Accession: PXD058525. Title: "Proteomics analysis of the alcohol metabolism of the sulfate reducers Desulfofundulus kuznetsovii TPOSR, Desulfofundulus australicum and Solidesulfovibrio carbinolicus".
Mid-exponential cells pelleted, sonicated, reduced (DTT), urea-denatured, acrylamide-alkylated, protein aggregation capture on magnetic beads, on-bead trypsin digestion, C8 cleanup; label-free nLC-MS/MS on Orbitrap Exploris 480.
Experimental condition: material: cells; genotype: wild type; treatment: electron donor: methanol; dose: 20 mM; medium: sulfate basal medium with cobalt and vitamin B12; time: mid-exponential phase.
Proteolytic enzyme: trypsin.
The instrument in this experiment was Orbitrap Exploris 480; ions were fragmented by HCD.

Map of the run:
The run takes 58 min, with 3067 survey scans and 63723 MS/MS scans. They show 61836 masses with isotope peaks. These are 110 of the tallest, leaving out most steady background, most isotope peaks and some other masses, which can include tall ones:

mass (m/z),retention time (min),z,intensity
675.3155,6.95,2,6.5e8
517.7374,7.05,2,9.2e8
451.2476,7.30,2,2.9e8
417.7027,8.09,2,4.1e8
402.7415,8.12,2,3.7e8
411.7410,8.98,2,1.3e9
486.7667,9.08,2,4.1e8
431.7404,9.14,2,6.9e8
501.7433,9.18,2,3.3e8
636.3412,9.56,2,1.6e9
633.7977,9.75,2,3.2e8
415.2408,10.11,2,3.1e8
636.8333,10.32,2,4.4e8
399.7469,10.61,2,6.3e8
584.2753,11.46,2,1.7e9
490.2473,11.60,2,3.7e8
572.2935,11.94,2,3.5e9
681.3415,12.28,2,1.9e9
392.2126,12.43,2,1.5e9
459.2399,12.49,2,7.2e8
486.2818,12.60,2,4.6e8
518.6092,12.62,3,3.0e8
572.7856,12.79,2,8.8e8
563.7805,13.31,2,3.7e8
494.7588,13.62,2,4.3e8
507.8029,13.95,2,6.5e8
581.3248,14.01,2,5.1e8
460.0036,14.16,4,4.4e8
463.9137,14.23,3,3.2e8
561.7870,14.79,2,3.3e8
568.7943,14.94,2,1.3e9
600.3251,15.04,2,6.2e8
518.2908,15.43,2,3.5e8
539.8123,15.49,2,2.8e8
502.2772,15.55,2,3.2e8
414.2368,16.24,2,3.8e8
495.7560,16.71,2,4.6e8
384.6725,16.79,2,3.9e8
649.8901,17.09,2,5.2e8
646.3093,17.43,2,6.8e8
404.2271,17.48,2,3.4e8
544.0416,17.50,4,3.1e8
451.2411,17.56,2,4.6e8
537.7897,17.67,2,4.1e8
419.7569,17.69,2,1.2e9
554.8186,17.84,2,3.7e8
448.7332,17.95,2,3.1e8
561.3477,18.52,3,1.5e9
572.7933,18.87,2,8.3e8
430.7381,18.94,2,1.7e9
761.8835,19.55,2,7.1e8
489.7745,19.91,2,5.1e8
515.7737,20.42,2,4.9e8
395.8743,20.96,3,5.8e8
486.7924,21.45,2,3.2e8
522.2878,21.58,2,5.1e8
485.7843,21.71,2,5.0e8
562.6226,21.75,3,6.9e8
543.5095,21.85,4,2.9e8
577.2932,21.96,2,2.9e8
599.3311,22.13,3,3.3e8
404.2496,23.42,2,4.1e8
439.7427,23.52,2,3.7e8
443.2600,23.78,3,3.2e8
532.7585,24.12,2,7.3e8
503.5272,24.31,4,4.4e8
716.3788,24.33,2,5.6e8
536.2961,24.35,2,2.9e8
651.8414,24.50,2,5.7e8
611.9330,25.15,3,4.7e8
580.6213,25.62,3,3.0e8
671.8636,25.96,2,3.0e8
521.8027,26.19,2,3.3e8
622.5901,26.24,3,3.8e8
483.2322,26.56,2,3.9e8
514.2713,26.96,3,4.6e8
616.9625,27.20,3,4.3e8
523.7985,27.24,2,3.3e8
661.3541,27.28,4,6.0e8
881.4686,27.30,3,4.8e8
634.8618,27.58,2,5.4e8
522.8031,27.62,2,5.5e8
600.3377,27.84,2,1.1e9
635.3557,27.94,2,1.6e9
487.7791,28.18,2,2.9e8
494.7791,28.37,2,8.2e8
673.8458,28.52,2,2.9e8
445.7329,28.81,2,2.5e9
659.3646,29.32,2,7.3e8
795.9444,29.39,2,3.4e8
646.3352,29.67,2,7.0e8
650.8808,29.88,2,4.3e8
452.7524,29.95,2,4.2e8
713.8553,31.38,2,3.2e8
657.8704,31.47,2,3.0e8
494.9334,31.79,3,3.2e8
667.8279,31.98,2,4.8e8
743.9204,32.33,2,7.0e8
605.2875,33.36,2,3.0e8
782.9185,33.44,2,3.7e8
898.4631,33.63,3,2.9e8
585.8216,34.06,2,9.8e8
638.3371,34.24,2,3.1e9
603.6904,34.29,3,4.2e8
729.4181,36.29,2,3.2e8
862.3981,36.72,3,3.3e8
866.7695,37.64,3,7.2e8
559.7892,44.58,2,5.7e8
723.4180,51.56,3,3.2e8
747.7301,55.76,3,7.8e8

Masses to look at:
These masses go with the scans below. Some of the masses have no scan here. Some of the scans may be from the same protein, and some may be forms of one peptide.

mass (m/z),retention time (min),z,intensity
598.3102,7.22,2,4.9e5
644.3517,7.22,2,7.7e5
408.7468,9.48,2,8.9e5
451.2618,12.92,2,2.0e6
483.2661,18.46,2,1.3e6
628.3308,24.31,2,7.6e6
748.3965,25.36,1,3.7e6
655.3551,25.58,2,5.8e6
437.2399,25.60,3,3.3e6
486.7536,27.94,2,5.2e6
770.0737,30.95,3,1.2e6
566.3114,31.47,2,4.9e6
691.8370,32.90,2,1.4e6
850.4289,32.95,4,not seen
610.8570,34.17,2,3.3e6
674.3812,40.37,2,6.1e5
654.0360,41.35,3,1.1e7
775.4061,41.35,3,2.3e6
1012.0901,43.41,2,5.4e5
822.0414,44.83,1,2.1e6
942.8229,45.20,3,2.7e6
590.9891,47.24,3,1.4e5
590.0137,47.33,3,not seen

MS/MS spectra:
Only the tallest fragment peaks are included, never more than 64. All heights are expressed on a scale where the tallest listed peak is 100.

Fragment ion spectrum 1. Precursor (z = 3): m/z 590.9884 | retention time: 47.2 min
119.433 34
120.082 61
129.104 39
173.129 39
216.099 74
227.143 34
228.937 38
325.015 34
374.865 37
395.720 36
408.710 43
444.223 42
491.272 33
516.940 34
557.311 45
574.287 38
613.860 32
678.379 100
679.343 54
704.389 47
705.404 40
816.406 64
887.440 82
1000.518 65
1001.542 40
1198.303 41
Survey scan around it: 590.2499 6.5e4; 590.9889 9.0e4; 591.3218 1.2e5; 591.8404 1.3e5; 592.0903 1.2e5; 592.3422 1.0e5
Likeliest peptide: TNTVELLLAHFEIDR
Conf.: 99%
Source protein: phosphoglycolate phosphatase (C3Y92_10445, A0A4V0YQV5, Solidesulfovibrio carbinolicus)
What each peak is: {"immonium F": 120.082, "b2": 216.099, "y6^2+": 408.710, "y7^2+": 444.223, "y9^2+": 557.311, "y10^2+": 613.860, "y11^2+": 678.379, "y5": 679.343, "y6": 816.406, "y7": 887.440, "y8": 1000.518}

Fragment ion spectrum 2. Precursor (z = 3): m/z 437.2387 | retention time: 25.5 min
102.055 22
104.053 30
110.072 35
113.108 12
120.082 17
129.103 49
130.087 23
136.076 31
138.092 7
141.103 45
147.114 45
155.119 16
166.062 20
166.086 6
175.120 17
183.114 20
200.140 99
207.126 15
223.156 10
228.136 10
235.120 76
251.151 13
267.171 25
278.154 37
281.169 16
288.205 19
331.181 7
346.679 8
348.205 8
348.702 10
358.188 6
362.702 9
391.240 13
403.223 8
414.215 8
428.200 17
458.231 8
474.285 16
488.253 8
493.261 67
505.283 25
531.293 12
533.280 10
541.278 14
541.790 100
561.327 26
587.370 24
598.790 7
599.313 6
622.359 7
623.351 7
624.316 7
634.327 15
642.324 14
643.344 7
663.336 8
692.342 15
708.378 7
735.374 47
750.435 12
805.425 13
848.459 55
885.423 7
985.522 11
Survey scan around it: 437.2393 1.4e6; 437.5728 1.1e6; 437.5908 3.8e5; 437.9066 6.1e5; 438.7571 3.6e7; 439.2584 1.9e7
Likeliest peptide: NLPHITENLMK
Conf.: 99%
Source protein: uroporphyrinogen-III C-methyltransferase (cobA, A0A4P6HFI2, Solidesulfovibrio carbinolicus)
What each peak is: {"immonium E": 102.055, "immonium M": 104.053, "immonium H": 110.072, "y1-18": 129.103, "y1-17": 130.087, "y1": 147.114, "a2": 200.140, "internal PH-28": 207.126, "internal HI-28": 223.156, "b2": 228.136, "internal PH": 235.120, "internal HI": 251.151, "y2": 278.154, "internal LPH": 348.205, "y3": 391.240, "internal ITEN": 458.231, "y4-17": 488.253, "y8^2+": 493.261, "y4": 505.283, "y9-17^2+": 533.280, "y9^2+": 541.790, "y5": 634.327, "internal PHITEN": 692.342, "y6": 735.374, "b7": 805.425, "y7": 848.459, "y8": 985.522}
Likely interfering peptide: LRPGHYLLWR, 3+, precursor 437.59. Ions: y1 175.120, y3 474.285, b5 561.327, y4 587.370, y5 750.435

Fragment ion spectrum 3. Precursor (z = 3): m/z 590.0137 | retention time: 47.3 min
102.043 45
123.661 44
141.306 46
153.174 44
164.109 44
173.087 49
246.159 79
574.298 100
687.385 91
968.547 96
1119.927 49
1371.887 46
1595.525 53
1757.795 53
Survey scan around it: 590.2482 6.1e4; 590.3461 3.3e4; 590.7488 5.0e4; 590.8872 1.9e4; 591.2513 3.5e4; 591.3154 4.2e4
Likeliest peptide: ATGRLDGLLALLAAADAR
Conf.: 60%
Source protein: Uncharacterized protein (C3Y92_14280, A0A4P6HM78, Solidesulfovibrio carbinolicus), if the peptide is right
What each peak is: {"y2": 246.159, "y6": 574.298, "y7": 687.385, "b10": 968.547}

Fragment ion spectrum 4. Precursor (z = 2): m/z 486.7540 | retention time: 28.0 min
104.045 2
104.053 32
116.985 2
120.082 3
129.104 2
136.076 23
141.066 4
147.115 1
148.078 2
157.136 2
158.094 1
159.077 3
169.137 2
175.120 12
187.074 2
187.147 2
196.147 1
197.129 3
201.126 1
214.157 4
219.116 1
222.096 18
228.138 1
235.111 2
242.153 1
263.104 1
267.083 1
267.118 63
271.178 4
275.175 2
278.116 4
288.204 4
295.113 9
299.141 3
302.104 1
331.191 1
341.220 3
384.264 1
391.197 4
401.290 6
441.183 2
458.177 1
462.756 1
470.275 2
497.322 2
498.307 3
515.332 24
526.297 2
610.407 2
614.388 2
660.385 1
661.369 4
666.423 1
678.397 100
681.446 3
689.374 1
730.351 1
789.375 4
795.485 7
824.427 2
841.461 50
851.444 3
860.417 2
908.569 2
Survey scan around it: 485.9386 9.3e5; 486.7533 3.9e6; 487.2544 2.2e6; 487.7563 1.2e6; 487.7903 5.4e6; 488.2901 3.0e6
Likeliest peptide: MYYNLIR
Conf.: 99%
Source protein: phosphoglycolate phosphatase (C3Y92_10445, A0A4V0YQV5, Solidesulfovibrio carbinolicus)
What each peak is: {"immonium M": 104.053, "immonium Y": 136.076, "y1-17": 158.094, "y1": 175.120, "a2": 267.118, "y2-17": 271.178, "internal YN": 278.116, "y2": 288.204, "b2": 295.113, "y5-17^2+": 331.191, "internal NLI": 341.220, "y3-17": 384.264, "internal YNL": 391.197, "y3": 401.290, "internal YYN": 441.183, "b3": 458.177, "y4-18": 497.322, "y4-17": 498.307, "y4": 515.332, "y5-17": 661.369, "y5": 678.397, "y6-17": 824.427, "y6": 841.461}

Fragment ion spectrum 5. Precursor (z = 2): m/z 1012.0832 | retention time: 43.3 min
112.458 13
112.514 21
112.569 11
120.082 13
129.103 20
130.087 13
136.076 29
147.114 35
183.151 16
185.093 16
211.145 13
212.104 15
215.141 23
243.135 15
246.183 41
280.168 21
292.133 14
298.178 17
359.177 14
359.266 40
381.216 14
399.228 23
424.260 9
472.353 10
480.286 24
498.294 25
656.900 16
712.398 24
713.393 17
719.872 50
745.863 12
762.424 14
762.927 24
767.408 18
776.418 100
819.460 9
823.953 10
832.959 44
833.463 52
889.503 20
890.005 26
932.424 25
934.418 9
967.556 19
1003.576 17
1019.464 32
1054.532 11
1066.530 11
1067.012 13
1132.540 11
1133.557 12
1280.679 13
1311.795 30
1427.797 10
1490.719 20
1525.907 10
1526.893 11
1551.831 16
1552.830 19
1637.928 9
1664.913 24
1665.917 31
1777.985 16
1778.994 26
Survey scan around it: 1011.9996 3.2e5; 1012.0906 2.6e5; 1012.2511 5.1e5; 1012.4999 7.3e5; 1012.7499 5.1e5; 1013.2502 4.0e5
Likeliest peptide: unidentified

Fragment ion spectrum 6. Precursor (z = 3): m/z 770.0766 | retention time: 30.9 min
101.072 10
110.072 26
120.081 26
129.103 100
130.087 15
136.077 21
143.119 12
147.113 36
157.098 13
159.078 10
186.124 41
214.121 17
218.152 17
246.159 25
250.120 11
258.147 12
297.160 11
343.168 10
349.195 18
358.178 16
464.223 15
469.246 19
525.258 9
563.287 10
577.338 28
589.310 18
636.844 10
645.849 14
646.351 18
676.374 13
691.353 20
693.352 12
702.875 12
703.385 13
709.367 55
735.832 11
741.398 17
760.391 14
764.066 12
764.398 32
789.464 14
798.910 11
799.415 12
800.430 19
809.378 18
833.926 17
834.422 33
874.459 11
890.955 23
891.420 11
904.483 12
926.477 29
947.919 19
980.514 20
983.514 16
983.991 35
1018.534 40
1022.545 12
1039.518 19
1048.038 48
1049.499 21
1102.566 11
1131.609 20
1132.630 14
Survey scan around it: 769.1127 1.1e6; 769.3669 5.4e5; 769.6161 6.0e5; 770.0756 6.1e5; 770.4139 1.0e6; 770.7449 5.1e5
Likeliest peptide: KGGDHTLPQDKINDLLVDMAK
Conf.: 99%
Source protein: uroporphyrinogen-III C-methyltransferase (cobA, A0A4P6HFI2, Solidesulfovibrio carbinolicus)
What each peak is: {"immonium Q": 101.072, "immonium H": 110.072, "y1-18": 129.103, "y1-17": 130.087, "y1": 147.113, "b2": 186.124, "y2": 218.152, "y3": 349.195, "b4": 358.178, "y4": 464.223, "internal PQDK": 469.246, "b10^2+": 525.258, "y5": 563.287, "b11^2+": 589.310, "b12-18^2+": 636.844, "b12^2+": 645.849, "b12^2+ isotope": 646.351, "y6": 676.374, "b7-18": 691.353, "b13^2+": 702.875, "b7": 709.367, "b14^2+": 760.391, "prec-18^3+": 764.066, "prec-17^3+": 764.398, "y7": 789.464, "y14^2+": 800.430, "y8": 904.483, "b18^2+": 980.514, "y9": 1018.534, "b10": 1049.499, "y10": 1131.609}

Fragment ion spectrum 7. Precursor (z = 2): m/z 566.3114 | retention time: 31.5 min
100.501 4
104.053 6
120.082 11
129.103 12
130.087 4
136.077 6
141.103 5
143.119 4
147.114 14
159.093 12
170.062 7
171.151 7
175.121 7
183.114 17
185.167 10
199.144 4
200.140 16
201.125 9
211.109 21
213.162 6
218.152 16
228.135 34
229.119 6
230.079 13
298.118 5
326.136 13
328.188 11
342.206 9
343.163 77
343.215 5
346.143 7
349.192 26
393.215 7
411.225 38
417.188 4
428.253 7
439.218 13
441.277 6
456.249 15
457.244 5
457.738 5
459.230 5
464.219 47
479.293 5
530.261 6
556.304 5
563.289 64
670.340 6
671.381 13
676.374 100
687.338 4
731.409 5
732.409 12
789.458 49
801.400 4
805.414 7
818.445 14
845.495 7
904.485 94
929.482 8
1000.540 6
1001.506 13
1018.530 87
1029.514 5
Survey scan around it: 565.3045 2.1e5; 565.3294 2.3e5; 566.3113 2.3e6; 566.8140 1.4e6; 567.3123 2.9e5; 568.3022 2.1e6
Relative to scan 6, the neutral mass is about 1176.60 Da lighter. The peaks in common include that scan's y2, y3, y4, y5, y6, y7, y8 and y9.
Likeliest peptide: INDLLVDMAK
Conf.: 99%
Source protein: uroporphyrinogen-III C-methyltransferase (cobA, A0A4P6HFI2, Solidesulfovibrio carbinolicus)
What each peak is: {"immonium M": 104.053, "y1-18": 129.103, "y1-17": 130.087, "y1": 147.114, "internal LV-28": 185.167, "a2": 200.140, "y2-17": 201.125, "b2-17": 211.109, "internal LV": 213.162, "y2": 218.152, "b2": 228.135, "internal DL": 229.119, "internal ND": 230.079, "b3-17": 326.136, "internal LVD": 328.188, "internal DLL": 342.206, "b3": 343.163, "internal VDM": 346.143, "y3": 349.192, "a4": 428.253, "b4-17": 439.218, "internal DLLV": 441.277, "b4": 456.249, "internal LVDM": 459.230, "y4": 464.219, "y5": 563.289, "y6": 676.374, "y7": 789.458, "y8": 904.485, "y9-17": 1001.506, "y9": 1018.530}

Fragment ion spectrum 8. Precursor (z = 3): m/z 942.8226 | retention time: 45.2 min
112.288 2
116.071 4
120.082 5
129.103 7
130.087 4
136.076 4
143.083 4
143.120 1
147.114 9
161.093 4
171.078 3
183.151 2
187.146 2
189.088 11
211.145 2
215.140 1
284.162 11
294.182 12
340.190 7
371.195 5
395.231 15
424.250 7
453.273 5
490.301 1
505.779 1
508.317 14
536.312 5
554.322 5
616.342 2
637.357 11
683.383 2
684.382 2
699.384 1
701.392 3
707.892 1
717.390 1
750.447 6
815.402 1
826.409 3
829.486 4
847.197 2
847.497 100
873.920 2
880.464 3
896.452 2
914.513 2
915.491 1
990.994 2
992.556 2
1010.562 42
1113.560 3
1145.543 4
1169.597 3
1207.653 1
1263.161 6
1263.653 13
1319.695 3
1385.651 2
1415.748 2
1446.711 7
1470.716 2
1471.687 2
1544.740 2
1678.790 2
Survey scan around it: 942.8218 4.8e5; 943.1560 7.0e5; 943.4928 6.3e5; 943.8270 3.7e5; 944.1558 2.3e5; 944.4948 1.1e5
Likeliest peptide: unidentified

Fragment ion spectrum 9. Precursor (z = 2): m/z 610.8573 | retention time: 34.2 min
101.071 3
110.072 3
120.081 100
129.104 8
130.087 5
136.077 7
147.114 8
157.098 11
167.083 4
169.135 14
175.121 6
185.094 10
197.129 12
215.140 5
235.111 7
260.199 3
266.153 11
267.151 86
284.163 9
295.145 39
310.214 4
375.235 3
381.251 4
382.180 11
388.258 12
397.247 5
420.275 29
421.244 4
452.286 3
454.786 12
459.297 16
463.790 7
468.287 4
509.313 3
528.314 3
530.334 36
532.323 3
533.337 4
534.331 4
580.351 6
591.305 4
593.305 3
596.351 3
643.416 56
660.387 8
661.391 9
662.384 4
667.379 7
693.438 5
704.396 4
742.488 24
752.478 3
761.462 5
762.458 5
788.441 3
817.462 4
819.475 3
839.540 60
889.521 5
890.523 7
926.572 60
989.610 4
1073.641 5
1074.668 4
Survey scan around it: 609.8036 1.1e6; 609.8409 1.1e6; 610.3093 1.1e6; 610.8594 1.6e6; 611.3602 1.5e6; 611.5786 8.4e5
Likeliest peptide: FFSPVIAAGALK
Conf.: 99%
Source protein: phosphoglycolate phosphatase (C3Y92_10445, A0A4V0YQV5, Solidesulfovibrio carbinolicus)
What each peak is: {"immonium F": 120.081, "y1-18": 129.104, "y1-17": 130.087, "y1": 147.114, "internal SP-28": 157.098, "internal SP-18": 167.083, "internal PV-28": 169.135, "internal SP": 185.094, "internal PV": 197.129, "internal FS": 235.111, "y2": 260.199, "internal SPV-18": 266.153, "a2": 267.151, "internal SPV": 284.163, "b2": 295.145, "internal PVI": 310.214, "internal PVIA": 381.251, "b3": 382.180, "y4": 388.258, "internal SPVI": 397.247, "y9^2+": 420.275, "y10-18^2+": 454.786, "y5": 459.297, "y10^2+": 463.790, "internal PVIAAG": 509.313, "y11-18^2+": 528.314, "y6": 530.334, "y7": 643.416, "y8": 742.488, "y9": 839.540, "y10": 926.572, "y11": 1073.641}

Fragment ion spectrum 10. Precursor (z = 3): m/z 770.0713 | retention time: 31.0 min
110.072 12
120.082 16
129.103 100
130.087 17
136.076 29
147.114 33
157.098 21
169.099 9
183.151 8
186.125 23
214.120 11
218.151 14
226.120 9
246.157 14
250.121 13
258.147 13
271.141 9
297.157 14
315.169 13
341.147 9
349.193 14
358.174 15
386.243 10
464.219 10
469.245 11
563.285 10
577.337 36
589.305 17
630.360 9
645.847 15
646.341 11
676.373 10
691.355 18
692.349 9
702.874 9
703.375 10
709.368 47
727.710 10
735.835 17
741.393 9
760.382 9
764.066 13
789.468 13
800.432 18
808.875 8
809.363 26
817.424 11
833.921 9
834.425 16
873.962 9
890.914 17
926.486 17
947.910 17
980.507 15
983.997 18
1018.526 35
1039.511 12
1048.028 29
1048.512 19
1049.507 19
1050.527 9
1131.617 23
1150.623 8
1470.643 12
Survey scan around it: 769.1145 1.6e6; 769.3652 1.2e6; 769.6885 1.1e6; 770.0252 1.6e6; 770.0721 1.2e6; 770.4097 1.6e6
Same precursor as scan 6 and at about the same time. The peaks in common include that scan's y3, y4, y5, y6, y7, y9, y10 and y14^2+.
Likeliest peptide: KGGDHTLPQDKINDLLVDMAK
Conf.: 99%
Source protein: uroporphyrinogen-III C-methyltransferase (cobA, A0A4P6HFI2, Solidesulfovibrio carbinolicus)
What each peak is: {"immonium H": 110.072, "y1-18": 129.103, "y1-17": 130.087, "y1": 147.114, "b2-17": 169.099, "b2": 186.125, "y2": 218.151, "b3-17": 226.120, "b4-17": 341.147, "y3": 349.193, "b4": 358.174, "y4": 464.219, "internal PQDK": 469.245, "y5": 563.285, "b11^2+": 589.305, "y11^2+": 630.360, "b12^2+": 645.847, "y6": 676.373, "b7-18": 691.355, "b13^2+": 702.874, "b13^2+ isotope": 703.375, "b7": 709.368, "b14^2+": 760.382, "prec-18^3+": 764.066, "y7": 789.468, "y14^2+": 800.432, "b18^2+": 980.507, "y9": 1018.526, "b10": 1049.507, "y10": 1131.617}

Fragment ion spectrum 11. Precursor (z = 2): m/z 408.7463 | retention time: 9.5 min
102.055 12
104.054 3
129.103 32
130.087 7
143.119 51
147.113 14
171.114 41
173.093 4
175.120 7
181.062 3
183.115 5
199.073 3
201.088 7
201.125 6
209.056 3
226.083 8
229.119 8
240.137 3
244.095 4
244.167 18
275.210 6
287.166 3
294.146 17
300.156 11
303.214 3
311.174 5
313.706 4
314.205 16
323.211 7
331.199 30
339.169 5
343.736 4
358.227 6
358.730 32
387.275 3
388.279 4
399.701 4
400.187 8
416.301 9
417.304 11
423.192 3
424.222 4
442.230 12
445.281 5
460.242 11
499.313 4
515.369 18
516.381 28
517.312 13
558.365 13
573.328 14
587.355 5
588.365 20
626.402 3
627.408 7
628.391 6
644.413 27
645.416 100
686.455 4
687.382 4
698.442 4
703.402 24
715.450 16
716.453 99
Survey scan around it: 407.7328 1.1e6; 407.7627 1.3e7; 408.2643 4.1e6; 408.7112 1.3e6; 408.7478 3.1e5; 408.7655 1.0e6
Likeliest peptide: LDALEKK
Conf.: 75%
Source protein: Uncharacterized protein (C3Y92_14280, A0A4P6HM78, Solidesulfovibrio carbinolicus), if the peptide is right
What each peak is: {"immonium E": 102.055, "y1-18": 129.103, "y1-17": 130.087, "y1": 147.113, "a2": 201.125, "b2": 229.119, "y2": 275.210, "b3": 300.156, "y6": 703.402}

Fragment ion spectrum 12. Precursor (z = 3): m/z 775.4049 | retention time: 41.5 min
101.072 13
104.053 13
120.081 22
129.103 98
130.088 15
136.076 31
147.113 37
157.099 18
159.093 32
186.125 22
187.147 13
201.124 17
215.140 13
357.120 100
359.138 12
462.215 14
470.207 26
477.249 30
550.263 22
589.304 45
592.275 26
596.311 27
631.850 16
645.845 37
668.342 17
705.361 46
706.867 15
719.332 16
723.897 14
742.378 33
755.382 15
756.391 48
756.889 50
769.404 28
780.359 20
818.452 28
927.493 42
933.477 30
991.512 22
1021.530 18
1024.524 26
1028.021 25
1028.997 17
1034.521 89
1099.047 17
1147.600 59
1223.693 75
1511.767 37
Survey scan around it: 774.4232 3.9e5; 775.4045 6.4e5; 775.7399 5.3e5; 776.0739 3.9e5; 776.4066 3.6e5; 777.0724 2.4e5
Against scan 6, this peptide measures about 15.98 Da heavier. Shared peaks include that scan's b2, b11^2+, b12^2+ and y1. Moved by the same mass: that scan's y9 to 1034.521, y10 to 1147.600.
Likeliest peptide: KGGDHTLPQDKINDLLVDM[Oxidation]AK
Conf.: 60%
Source protein: uroporphyrinogen-III C-methyltransferase (cobA, A0A4P6HFI2, Solidesulfovibrio carbinolicus), if the peptide is right
What each peak is: {"immonium Q": 101.072, "immonium M": 104.053, "y1-18": 129.103, "y1-17": 130.088, "y1": 147.113, "b2": 186.125, "y2-17": 201.124, "b11^2+": 589.304, "b12^2+": 645.845, "prec-18^3+": 769.404, "y9": 1034.521, "y10": 1147.600}

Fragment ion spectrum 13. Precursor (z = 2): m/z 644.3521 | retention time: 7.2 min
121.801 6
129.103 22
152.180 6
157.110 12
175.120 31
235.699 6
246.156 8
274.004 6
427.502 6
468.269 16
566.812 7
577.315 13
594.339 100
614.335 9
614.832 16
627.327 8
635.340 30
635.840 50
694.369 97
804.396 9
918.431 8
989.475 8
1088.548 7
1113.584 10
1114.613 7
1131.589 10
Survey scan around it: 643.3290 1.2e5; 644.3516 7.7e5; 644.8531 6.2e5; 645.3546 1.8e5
Likeliest peptide: RPKPDPEGVHR
Conf.: 90%
Source protein: phosphoglycolate phosphatase (C3Y92_10445, A0A4V0YQV5, Solidesulfovibrio carbinolicus)
What each peak is: {"y1-18": 157.110, "y1": 175.120, "y4": 468.269, "b5-17": 577.315, "b5": 594.339, "prec-18^2+": 635.340, "prec-17^2+": 635.840, "y6": 694.369, "b10": 1113.584, "y10": 1131.589}

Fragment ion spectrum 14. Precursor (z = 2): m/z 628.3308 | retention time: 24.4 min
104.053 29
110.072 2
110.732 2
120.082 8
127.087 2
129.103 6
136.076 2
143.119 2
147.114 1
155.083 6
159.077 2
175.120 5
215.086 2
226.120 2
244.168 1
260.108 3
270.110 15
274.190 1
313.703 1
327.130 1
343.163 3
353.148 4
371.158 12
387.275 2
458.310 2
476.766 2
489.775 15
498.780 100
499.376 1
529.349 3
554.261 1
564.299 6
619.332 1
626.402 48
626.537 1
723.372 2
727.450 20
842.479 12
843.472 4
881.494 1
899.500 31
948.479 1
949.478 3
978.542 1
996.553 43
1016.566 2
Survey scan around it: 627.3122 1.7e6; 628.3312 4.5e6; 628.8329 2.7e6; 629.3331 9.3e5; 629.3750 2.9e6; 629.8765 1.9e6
Likeliest peptide: AGMPGDTPAALVR
Conf.: 99%
Source protein: uroporphyrinogen-III C-methyltransferase (cobA, A0A4P6HFI2, Solidesulfovibrio carbinolicus)
What each peak is: {"immonium M": 104.053, "internal PG-28": 127.087, "internal PG": 155.083, "y1": 175.120, "b3": 260.108, "internal PGD": 270.110, "y2": 274.190, "y6^2+": 313.703, "internal PGDT": 371.158, "y3": 387.275, "y4": 458.310, "y10-18^2+": 489.775, "y10^2+": 498.780, "y5": 529.349, "y11^2+": 564.299, "prec-18^2+": 619.332, "y6": 626.402, "y7": 727.450, "y8": 842.479, "y9-18": 881.494, "y9": 899.500, "y10-18": 978.542, "y10": 996.553}

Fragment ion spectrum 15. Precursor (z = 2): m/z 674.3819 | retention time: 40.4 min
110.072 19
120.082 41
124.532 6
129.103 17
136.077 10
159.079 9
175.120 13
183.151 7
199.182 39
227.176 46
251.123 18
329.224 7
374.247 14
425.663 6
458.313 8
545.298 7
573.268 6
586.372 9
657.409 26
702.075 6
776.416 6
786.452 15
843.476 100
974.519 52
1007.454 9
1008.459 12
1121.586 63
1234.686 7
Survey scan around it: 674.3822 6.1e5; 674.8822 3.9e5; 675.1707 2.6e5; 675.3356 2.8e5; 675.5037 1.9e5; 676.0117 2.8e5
Likeliest peptide: LLFMGEAQGLLR
Conf.: 99%
Source protein: Sugar transferase (C3Y92_12970, A0A4P6HQT8, Solidesulfovibrio carbinolicus)
What each peak is: {"immonium F": 120.082, "y1": 175.120, "a2": 199.182, "b2": 227.176, "b3": 374.247, "y4": 458.313, "y5": 586.372, "y6": 657.409, "y7": 786.452, "y8": 843.476, "y9": 974.519, "y10": 1121.586}

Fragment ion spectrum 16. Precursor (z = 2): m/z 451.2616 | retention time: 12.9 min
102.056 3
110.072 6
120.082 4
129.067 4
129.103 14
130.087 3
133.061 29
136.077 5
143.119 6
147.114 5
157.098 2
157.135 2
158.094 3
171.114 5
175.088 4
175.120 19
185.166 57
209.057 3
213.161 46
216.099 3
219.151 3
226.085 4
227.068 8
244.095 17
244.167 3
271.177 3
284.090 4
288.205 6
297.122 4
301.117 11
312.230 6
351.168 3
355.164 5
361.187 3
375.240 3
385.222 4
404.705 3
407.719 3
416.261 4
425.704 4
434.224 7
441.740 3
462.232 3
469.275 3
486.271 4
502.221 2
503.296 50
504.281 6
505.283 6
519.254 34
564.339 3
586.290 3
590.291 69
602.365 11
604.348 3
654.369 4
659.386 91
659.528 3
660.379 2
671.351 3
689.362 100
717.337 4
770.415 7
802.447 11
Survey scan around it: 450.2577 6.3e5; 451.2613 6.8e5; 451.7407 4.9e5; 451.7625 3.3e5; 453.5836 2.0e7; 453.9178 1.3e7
Likeliest peptide: VLVAGTGER
Conf.: 99%
Source protein: Sugar transferase (C3Y92_12970, A0A4P6HQT8, Solidesulfovibrio carbinolicus)
What each peak is: {"immonium E": 102.056, "internal AG": 129.067, "internal VA-28": 143.119, "y1-17": 158.094, "internal VA": 171.114, "y1": 175.120, "a2": 185.166, "b2": 213.161, "internal GTG": 216.099, "b3": 312.230, "y3": 361.187, "y4": 462.232, "y5": 519.254, "y6": 590.291, "y7-18": 671.351, "y7": 689.362, "y8": 802.447}
Likely interfering peptide: DQGVSQLR, 2+, precursor 451.74. Ions: b2 244.095, y2 288.205, b3 301.117, y3 416.261, y4 503.296, y5 602.365, y6 659.386

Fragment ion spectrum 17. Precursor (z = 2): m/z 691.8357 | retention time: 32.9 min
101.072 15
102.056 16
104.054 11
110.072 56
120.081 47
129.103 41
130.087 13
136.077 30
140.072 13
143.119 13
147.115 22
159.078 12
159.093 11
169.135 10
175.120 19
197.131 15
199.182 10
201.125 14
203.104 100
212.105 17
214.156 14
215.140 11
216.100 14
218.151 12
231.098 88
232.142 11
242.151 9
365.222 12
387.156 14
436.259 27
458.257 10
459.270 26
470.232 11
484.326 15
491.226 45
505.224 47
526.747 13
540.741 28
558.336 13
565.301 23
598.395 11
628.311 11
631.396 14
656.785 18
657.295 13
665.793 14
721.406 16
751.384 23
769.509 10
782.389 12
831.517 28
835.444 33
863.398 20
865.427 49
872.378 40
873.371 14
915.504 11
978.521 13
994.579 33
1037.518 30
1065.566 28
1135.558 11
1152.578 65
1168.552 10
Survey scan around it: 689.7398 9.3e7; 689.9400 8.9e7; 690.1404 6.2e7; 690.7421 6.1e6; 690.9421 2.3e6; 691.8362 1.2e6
Likeliest peptide: TESSLNWEAFAK
Conf.: 99%
Source protein: uroporphyrinogen-III C-methyltransferase (cobA, A0A4P6HFI2, Solidesulfovibrio carbinolicus)
What each peak is: {"immonium E": 102.056, "immonium F": 120.081, "y1-18": 129.103, "y1-17": 130.087, "y1": 147.115, "immonium W": 159.093, "y2-17": 201.125, "a2": 203.104, "y2": 218.151, "b2": 231.098, "y3": 365.222, "b4-18": 387.156, "y4": 436.259, "y5": 565.301, "y6": 751.384, "y7": 865.427, "y8": 978.521, "y10-17": 1135.558, "y10": 1152.578}
Likely interfering peptide: AGIRDDEDHAYSLFPVLR, 3+, precursor 692.02. Ions: y1 175.120, b3 242.151, y4 484.326, b6 628.311, y5 631.396, y7 831.517, b8 872.378, y8 994.579

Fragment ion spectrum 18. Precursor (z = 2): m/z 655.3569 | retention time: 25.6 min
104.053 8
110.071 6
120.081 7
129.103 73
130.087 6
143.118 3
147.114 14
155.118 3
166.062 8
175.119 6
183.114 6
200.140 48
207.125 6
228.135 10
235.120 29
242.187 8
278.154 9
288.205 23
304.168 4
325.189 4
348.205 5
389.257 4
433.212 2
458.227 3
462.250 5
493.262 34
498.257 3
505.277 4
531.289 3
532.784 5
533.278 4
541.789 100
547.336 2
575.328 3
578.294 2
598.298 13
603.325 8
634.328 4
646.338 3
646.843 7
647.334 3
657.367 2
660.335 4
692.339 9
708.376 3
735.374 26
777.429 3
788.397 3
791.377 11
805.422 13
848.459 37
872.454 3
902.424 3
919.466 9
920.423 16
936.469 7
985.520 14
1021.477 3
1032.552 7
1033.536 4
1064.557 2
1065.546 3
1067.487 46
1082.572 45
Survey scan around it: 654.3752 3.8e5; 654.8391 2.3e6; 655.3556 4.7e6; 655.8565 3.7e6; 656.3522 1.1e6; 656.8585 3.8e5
The same neutral mass as scan 2, at another charge and at about the same time. The peaks in common include scan 2's y1, y2, y5, y6, y7, y8, y8^2+ and y9^2+.
Likeliest peptide: NLPHITENLMK
Conf.: 99%
Source protein: uroporphyrinogen-III C-methyltransferase (cobA, A0A4P6HFI2, Solidesulfovibrio carbinolicus)
What each peak is: {"immonium M": 104.053, "immonium H": 110.071, "y1-18": 129.103, "y1-17": 130.087, "y1": 147.114, "a2": 200.140, "internal PH-28": 207.125, "b2": 228.135, "internal PH": 235.120, "y2": 278.154, "b3": 325.189, "internal LPH": 348.205, "internal ITEN": 458.227, "b4": 462.250, "y8^2+": 493.262, "y9-18^2+": 532.784, "y9-17^2+": 533.278, "y9^2+": 541.789, "a5": 547.336, "b5": 575.328, "internal PHITE": 578.294, "y5": 634.328, "prec-17^2+": 646.843, "internal PHITEN": 692.339, "y6": 735.374, "a7": 777.429, "b7-17": 788.397, "b7": 805.422, "y7": 848.459, "b8": 919.466, "y8": 985.520, "b9": 1032.552, "y9-18": 1064.557, "y9-17": 1065.546, "y9": 1082.572}

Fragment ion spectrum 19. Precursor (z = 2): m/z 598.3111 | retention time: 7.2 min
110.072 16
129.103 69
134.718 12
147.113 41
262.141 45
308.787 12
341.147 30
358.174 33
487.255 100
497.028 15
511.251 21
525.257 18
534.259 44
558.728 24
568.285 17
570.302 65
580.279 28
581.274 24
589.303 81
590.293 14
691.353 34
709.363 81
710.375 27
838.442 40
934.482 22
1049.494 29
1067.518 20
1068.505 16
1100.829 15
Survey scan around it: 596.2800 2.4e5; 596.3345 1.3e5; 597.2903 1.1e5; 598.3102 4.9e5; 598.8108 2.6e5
Compared with scan 10, this peptide measures about 1112.58 Da lighter. Shared peaks include that scan's b4, b7, b10 and y1.
Likeliest peptide: KGGDHTLPQDK
Conf.: 99%
Source protein: uroporphyrinogen-III C-methyltransferase (cobA, A0A4P6HFI2, Solidesulfovibrio carbinolicus)
What each peak is: {"immonium H": 110.072, "y1-18": 129.103, "y1": 147.113, "y2": 262.141, "b4-17": 341.147, "b4": 358.174, "y4": 487.255, "b10^2+": 525.257, "y10^2+": 534.259, "prec-18^2+": 589.303, "b7-18": 691.353, "b7": 709.363, "y7": 838.442, "b9": 934.482, "b10": 1049.494, "y10": 1067.518}

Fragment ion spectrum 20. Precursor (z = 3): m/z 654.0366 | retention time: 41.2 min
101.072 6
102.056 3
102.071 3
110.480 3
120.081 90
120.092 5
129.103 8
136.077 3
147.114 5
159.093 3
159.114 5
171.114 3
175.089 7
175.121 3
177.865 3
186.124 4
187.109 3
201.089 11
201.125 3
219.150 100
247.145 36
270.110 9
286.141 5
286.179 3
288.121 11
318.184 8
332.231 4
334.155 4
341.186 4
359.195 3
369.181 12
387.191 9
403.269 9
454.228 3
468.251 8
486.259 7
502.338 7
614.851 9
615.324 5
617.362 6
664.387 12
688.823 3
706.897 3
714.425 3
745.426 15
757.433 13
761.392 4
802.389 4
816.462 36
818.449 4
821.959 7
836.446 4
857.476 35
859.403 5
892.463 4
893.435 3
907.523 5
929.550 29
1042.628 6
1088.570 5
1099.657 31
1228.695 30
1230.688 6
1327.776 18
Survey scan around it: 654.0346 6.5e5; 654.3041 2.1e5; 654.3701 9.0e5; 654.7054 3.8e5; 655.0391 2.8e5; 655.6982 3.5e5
Likeliest peptide: FVAESVVEGLLAQDVAGKK
Conf.: 99%
Source protein: uroporphyrinogen-III C-methyltransferase (cobA, A0A4P6HFI2, Solidesulfovibrio carbinolicus)
What each peak is: {"immonium Q": 101.072, "immonium E": 102.056, "immonium F": 120.081, "y1-18": 129.103, "y1": 147.114, "internal SV-28": 159.114, "internal VA": 171.114, "internal GK": 186.124, "internal SV": 187.109, "internal AE": 201.089, "a2": 219.150, "b2": 247.145, "internal AES-18": 270.110, "internal VEG": 286.141, "internal SVV": 286.179, "internal AES": 288.121, "b3": 318.184, "y3": 332.231, "internal VAES": 387.191, "y4": 403.269, "y5": 502.338, "y12^2+": 614.851, "b6-18": 615.324, "y6": 617.362, "y13^2+": 664.387, "y7": 745.426, "y15^2+": 757.433, "y8": 816.462, "y16^2+": 821.959, "y17^2+": 857.476, "y9": 929.550, "y10": 1042.628, "y11": 1099.657, "y12": 1228.695, "y13": 1327.776}

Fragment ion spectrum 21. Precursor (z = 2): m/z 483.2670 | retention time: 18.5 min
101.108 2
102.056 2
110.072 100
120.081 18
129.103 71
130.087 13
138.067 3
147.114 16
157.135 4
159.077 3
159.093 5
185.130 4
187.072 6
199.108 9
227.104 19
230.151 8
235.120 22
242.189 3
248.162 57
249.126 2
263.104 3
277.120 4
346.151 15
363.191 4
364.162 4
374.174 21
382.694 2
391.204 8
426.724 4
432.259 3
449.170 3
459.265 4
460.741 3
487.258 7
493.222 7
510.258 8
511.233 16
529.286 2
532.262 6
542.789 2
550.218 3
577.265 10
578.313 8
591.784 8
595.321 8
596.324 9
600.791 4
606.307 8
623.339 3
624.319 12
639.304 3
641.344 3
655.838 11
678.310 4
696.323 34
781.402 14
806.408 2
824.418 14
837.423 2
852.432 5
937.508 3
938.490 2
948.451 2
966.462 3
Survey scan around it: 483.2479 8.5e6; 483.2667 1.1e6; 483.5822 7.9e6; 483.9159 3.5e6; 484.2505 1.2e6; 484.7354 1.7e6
Likeliest peptide: LAWYEKR
Conf.: 45%
Source protein: uroporphyrinogen-III C-methyltransferase (cobA, A0A4P6HFI2, Solidesulfovibrio carbinolicus), if the peptide is right
What each peak is: {"immonium K": 101.108, "immonium E": 102.056, "a2": 157.135, "immonium W": 159.093, "b2": 185.130, "y5-17^2+": 382.694, "y5^2+": 391.204, "y6^2+": 426.724, "y3": 432.259, "y4": 595.321, "y5": 781.402, "y6": 852.432}
Likely interfering peptide: HPEFIKGEFDTK, 3+, precursor 483.25. Ions: y1 147.114, b2 235.120, y2 248.162, y3 363.191, b3 364.162, y4 510.258, b4 511.233, b5 624.319, y5 639.304, y6 696.323, y7 824.418, y8 937.508

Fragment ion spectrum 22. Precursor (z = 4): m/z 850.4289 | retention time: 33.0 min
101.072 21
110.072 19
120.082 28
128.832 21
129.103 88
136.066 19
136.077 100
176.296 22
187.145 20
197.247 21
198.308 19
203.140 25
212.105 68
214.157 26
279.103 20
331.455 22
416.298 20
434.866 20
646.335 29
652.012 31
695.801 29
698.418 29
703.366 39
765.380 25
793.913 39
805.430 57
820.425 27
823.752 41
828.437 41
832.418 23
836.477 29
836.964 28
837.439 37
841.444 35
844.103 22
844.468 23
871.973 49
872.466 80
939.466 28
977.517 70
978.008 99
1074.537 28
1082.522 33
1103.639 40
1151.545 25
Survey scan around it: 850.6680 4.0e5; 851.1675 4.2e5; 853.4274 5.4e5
Likeliest peptide: none found

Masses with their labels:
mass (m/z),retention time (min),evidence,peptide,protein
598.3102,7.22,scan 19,KGGDHTLPQDK,cobA
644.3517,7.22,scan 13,RPKPDPEGVHR,phosphoglycolate phosphatase (A0A4V0YQV5)
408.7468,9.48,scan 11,LDALEKK (uncertain),"Uncharacterized protein (A0A4P6HM78), if the peptide is right"
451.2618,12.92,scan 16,VLVAGTGER,Sugar transferase (A0A4P6HQT8)
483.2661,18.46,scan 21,LAWYEKR (only a guess),"cobA, if the peptide is right"
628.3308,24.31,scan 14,AGMPGDTPAALVR,cobA
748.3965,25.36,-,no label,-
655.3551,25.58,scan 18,NLPHITENLMK,cobA
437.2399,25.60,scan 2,NLPHITENLMK,cobA
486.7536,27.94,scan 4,MYYNLIR,phosphoglycolate phosphatase (A0A4V0YQV5)
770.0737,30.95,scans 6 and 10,KGGDHTLPQDKINDLLVDMAK,cobA
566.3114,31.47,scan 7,INDLLVDMAK,cobA
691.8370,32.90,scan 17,TESSLNWEAFAK,cobA
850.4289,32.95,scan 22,no label,-
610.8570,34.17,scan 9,FFSPVIAAGALK,phosphoglycolate phosphatase (A0A4V0YQV5)
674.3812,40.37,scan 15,LLFMGEAQGLLR,Sugar transferase (A0A4P6HQT8)
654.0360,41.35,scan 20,FVAESVVEGLLAQDVAGKK,cobA
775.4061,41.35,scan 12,KGGDHTLPQDKINDLLVDM[Oxidation]AK (uncertain),"cobA, if the peptide is right"
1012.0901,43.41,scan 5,no label,-
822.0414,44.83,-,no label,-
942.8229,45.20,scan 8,no label,-
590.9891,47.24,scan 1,TNTVELLLAHFEIDR,phosphoglycolate phosphatase (A0A4V0YQV5)
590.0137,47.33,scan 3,ATGRLDGLLALLAAADAR (uncertain),"Uncharacterized protein (A0A4P6HM78), if the peptide is right"

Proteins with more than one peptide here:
- Scans 1, 4, 9 and 13: 4 peptides of phosphoglycolate phosphatase (C3Y92_10445, A0A4V0YQV5, Solidesulfovibrio carbinolicus). These scans cover residues 36-42 and 122-159 of its 221 residues.
- Scans 2, 6, 7, 10, 14, 17, 18, 19 and 20: 7 peptides of uroporphyrinogen-III C-methyltransferase (cobA, A0A4P6HFI2, Solidesulfovibrio carbinolicus). These scans cover residues 57-77, 151-162, 175-198 and 363-381 of its 504 residues. Scans 12 and 21 may belong here too.
- Scans 15 and 16: 2 peptides of Sugar transferase (C3Y92_12970, A0A4P6HQT8, Solidesulfovibrio carbinolicus). These scans cover residues 136-147 and 150-158 of its 478 residues.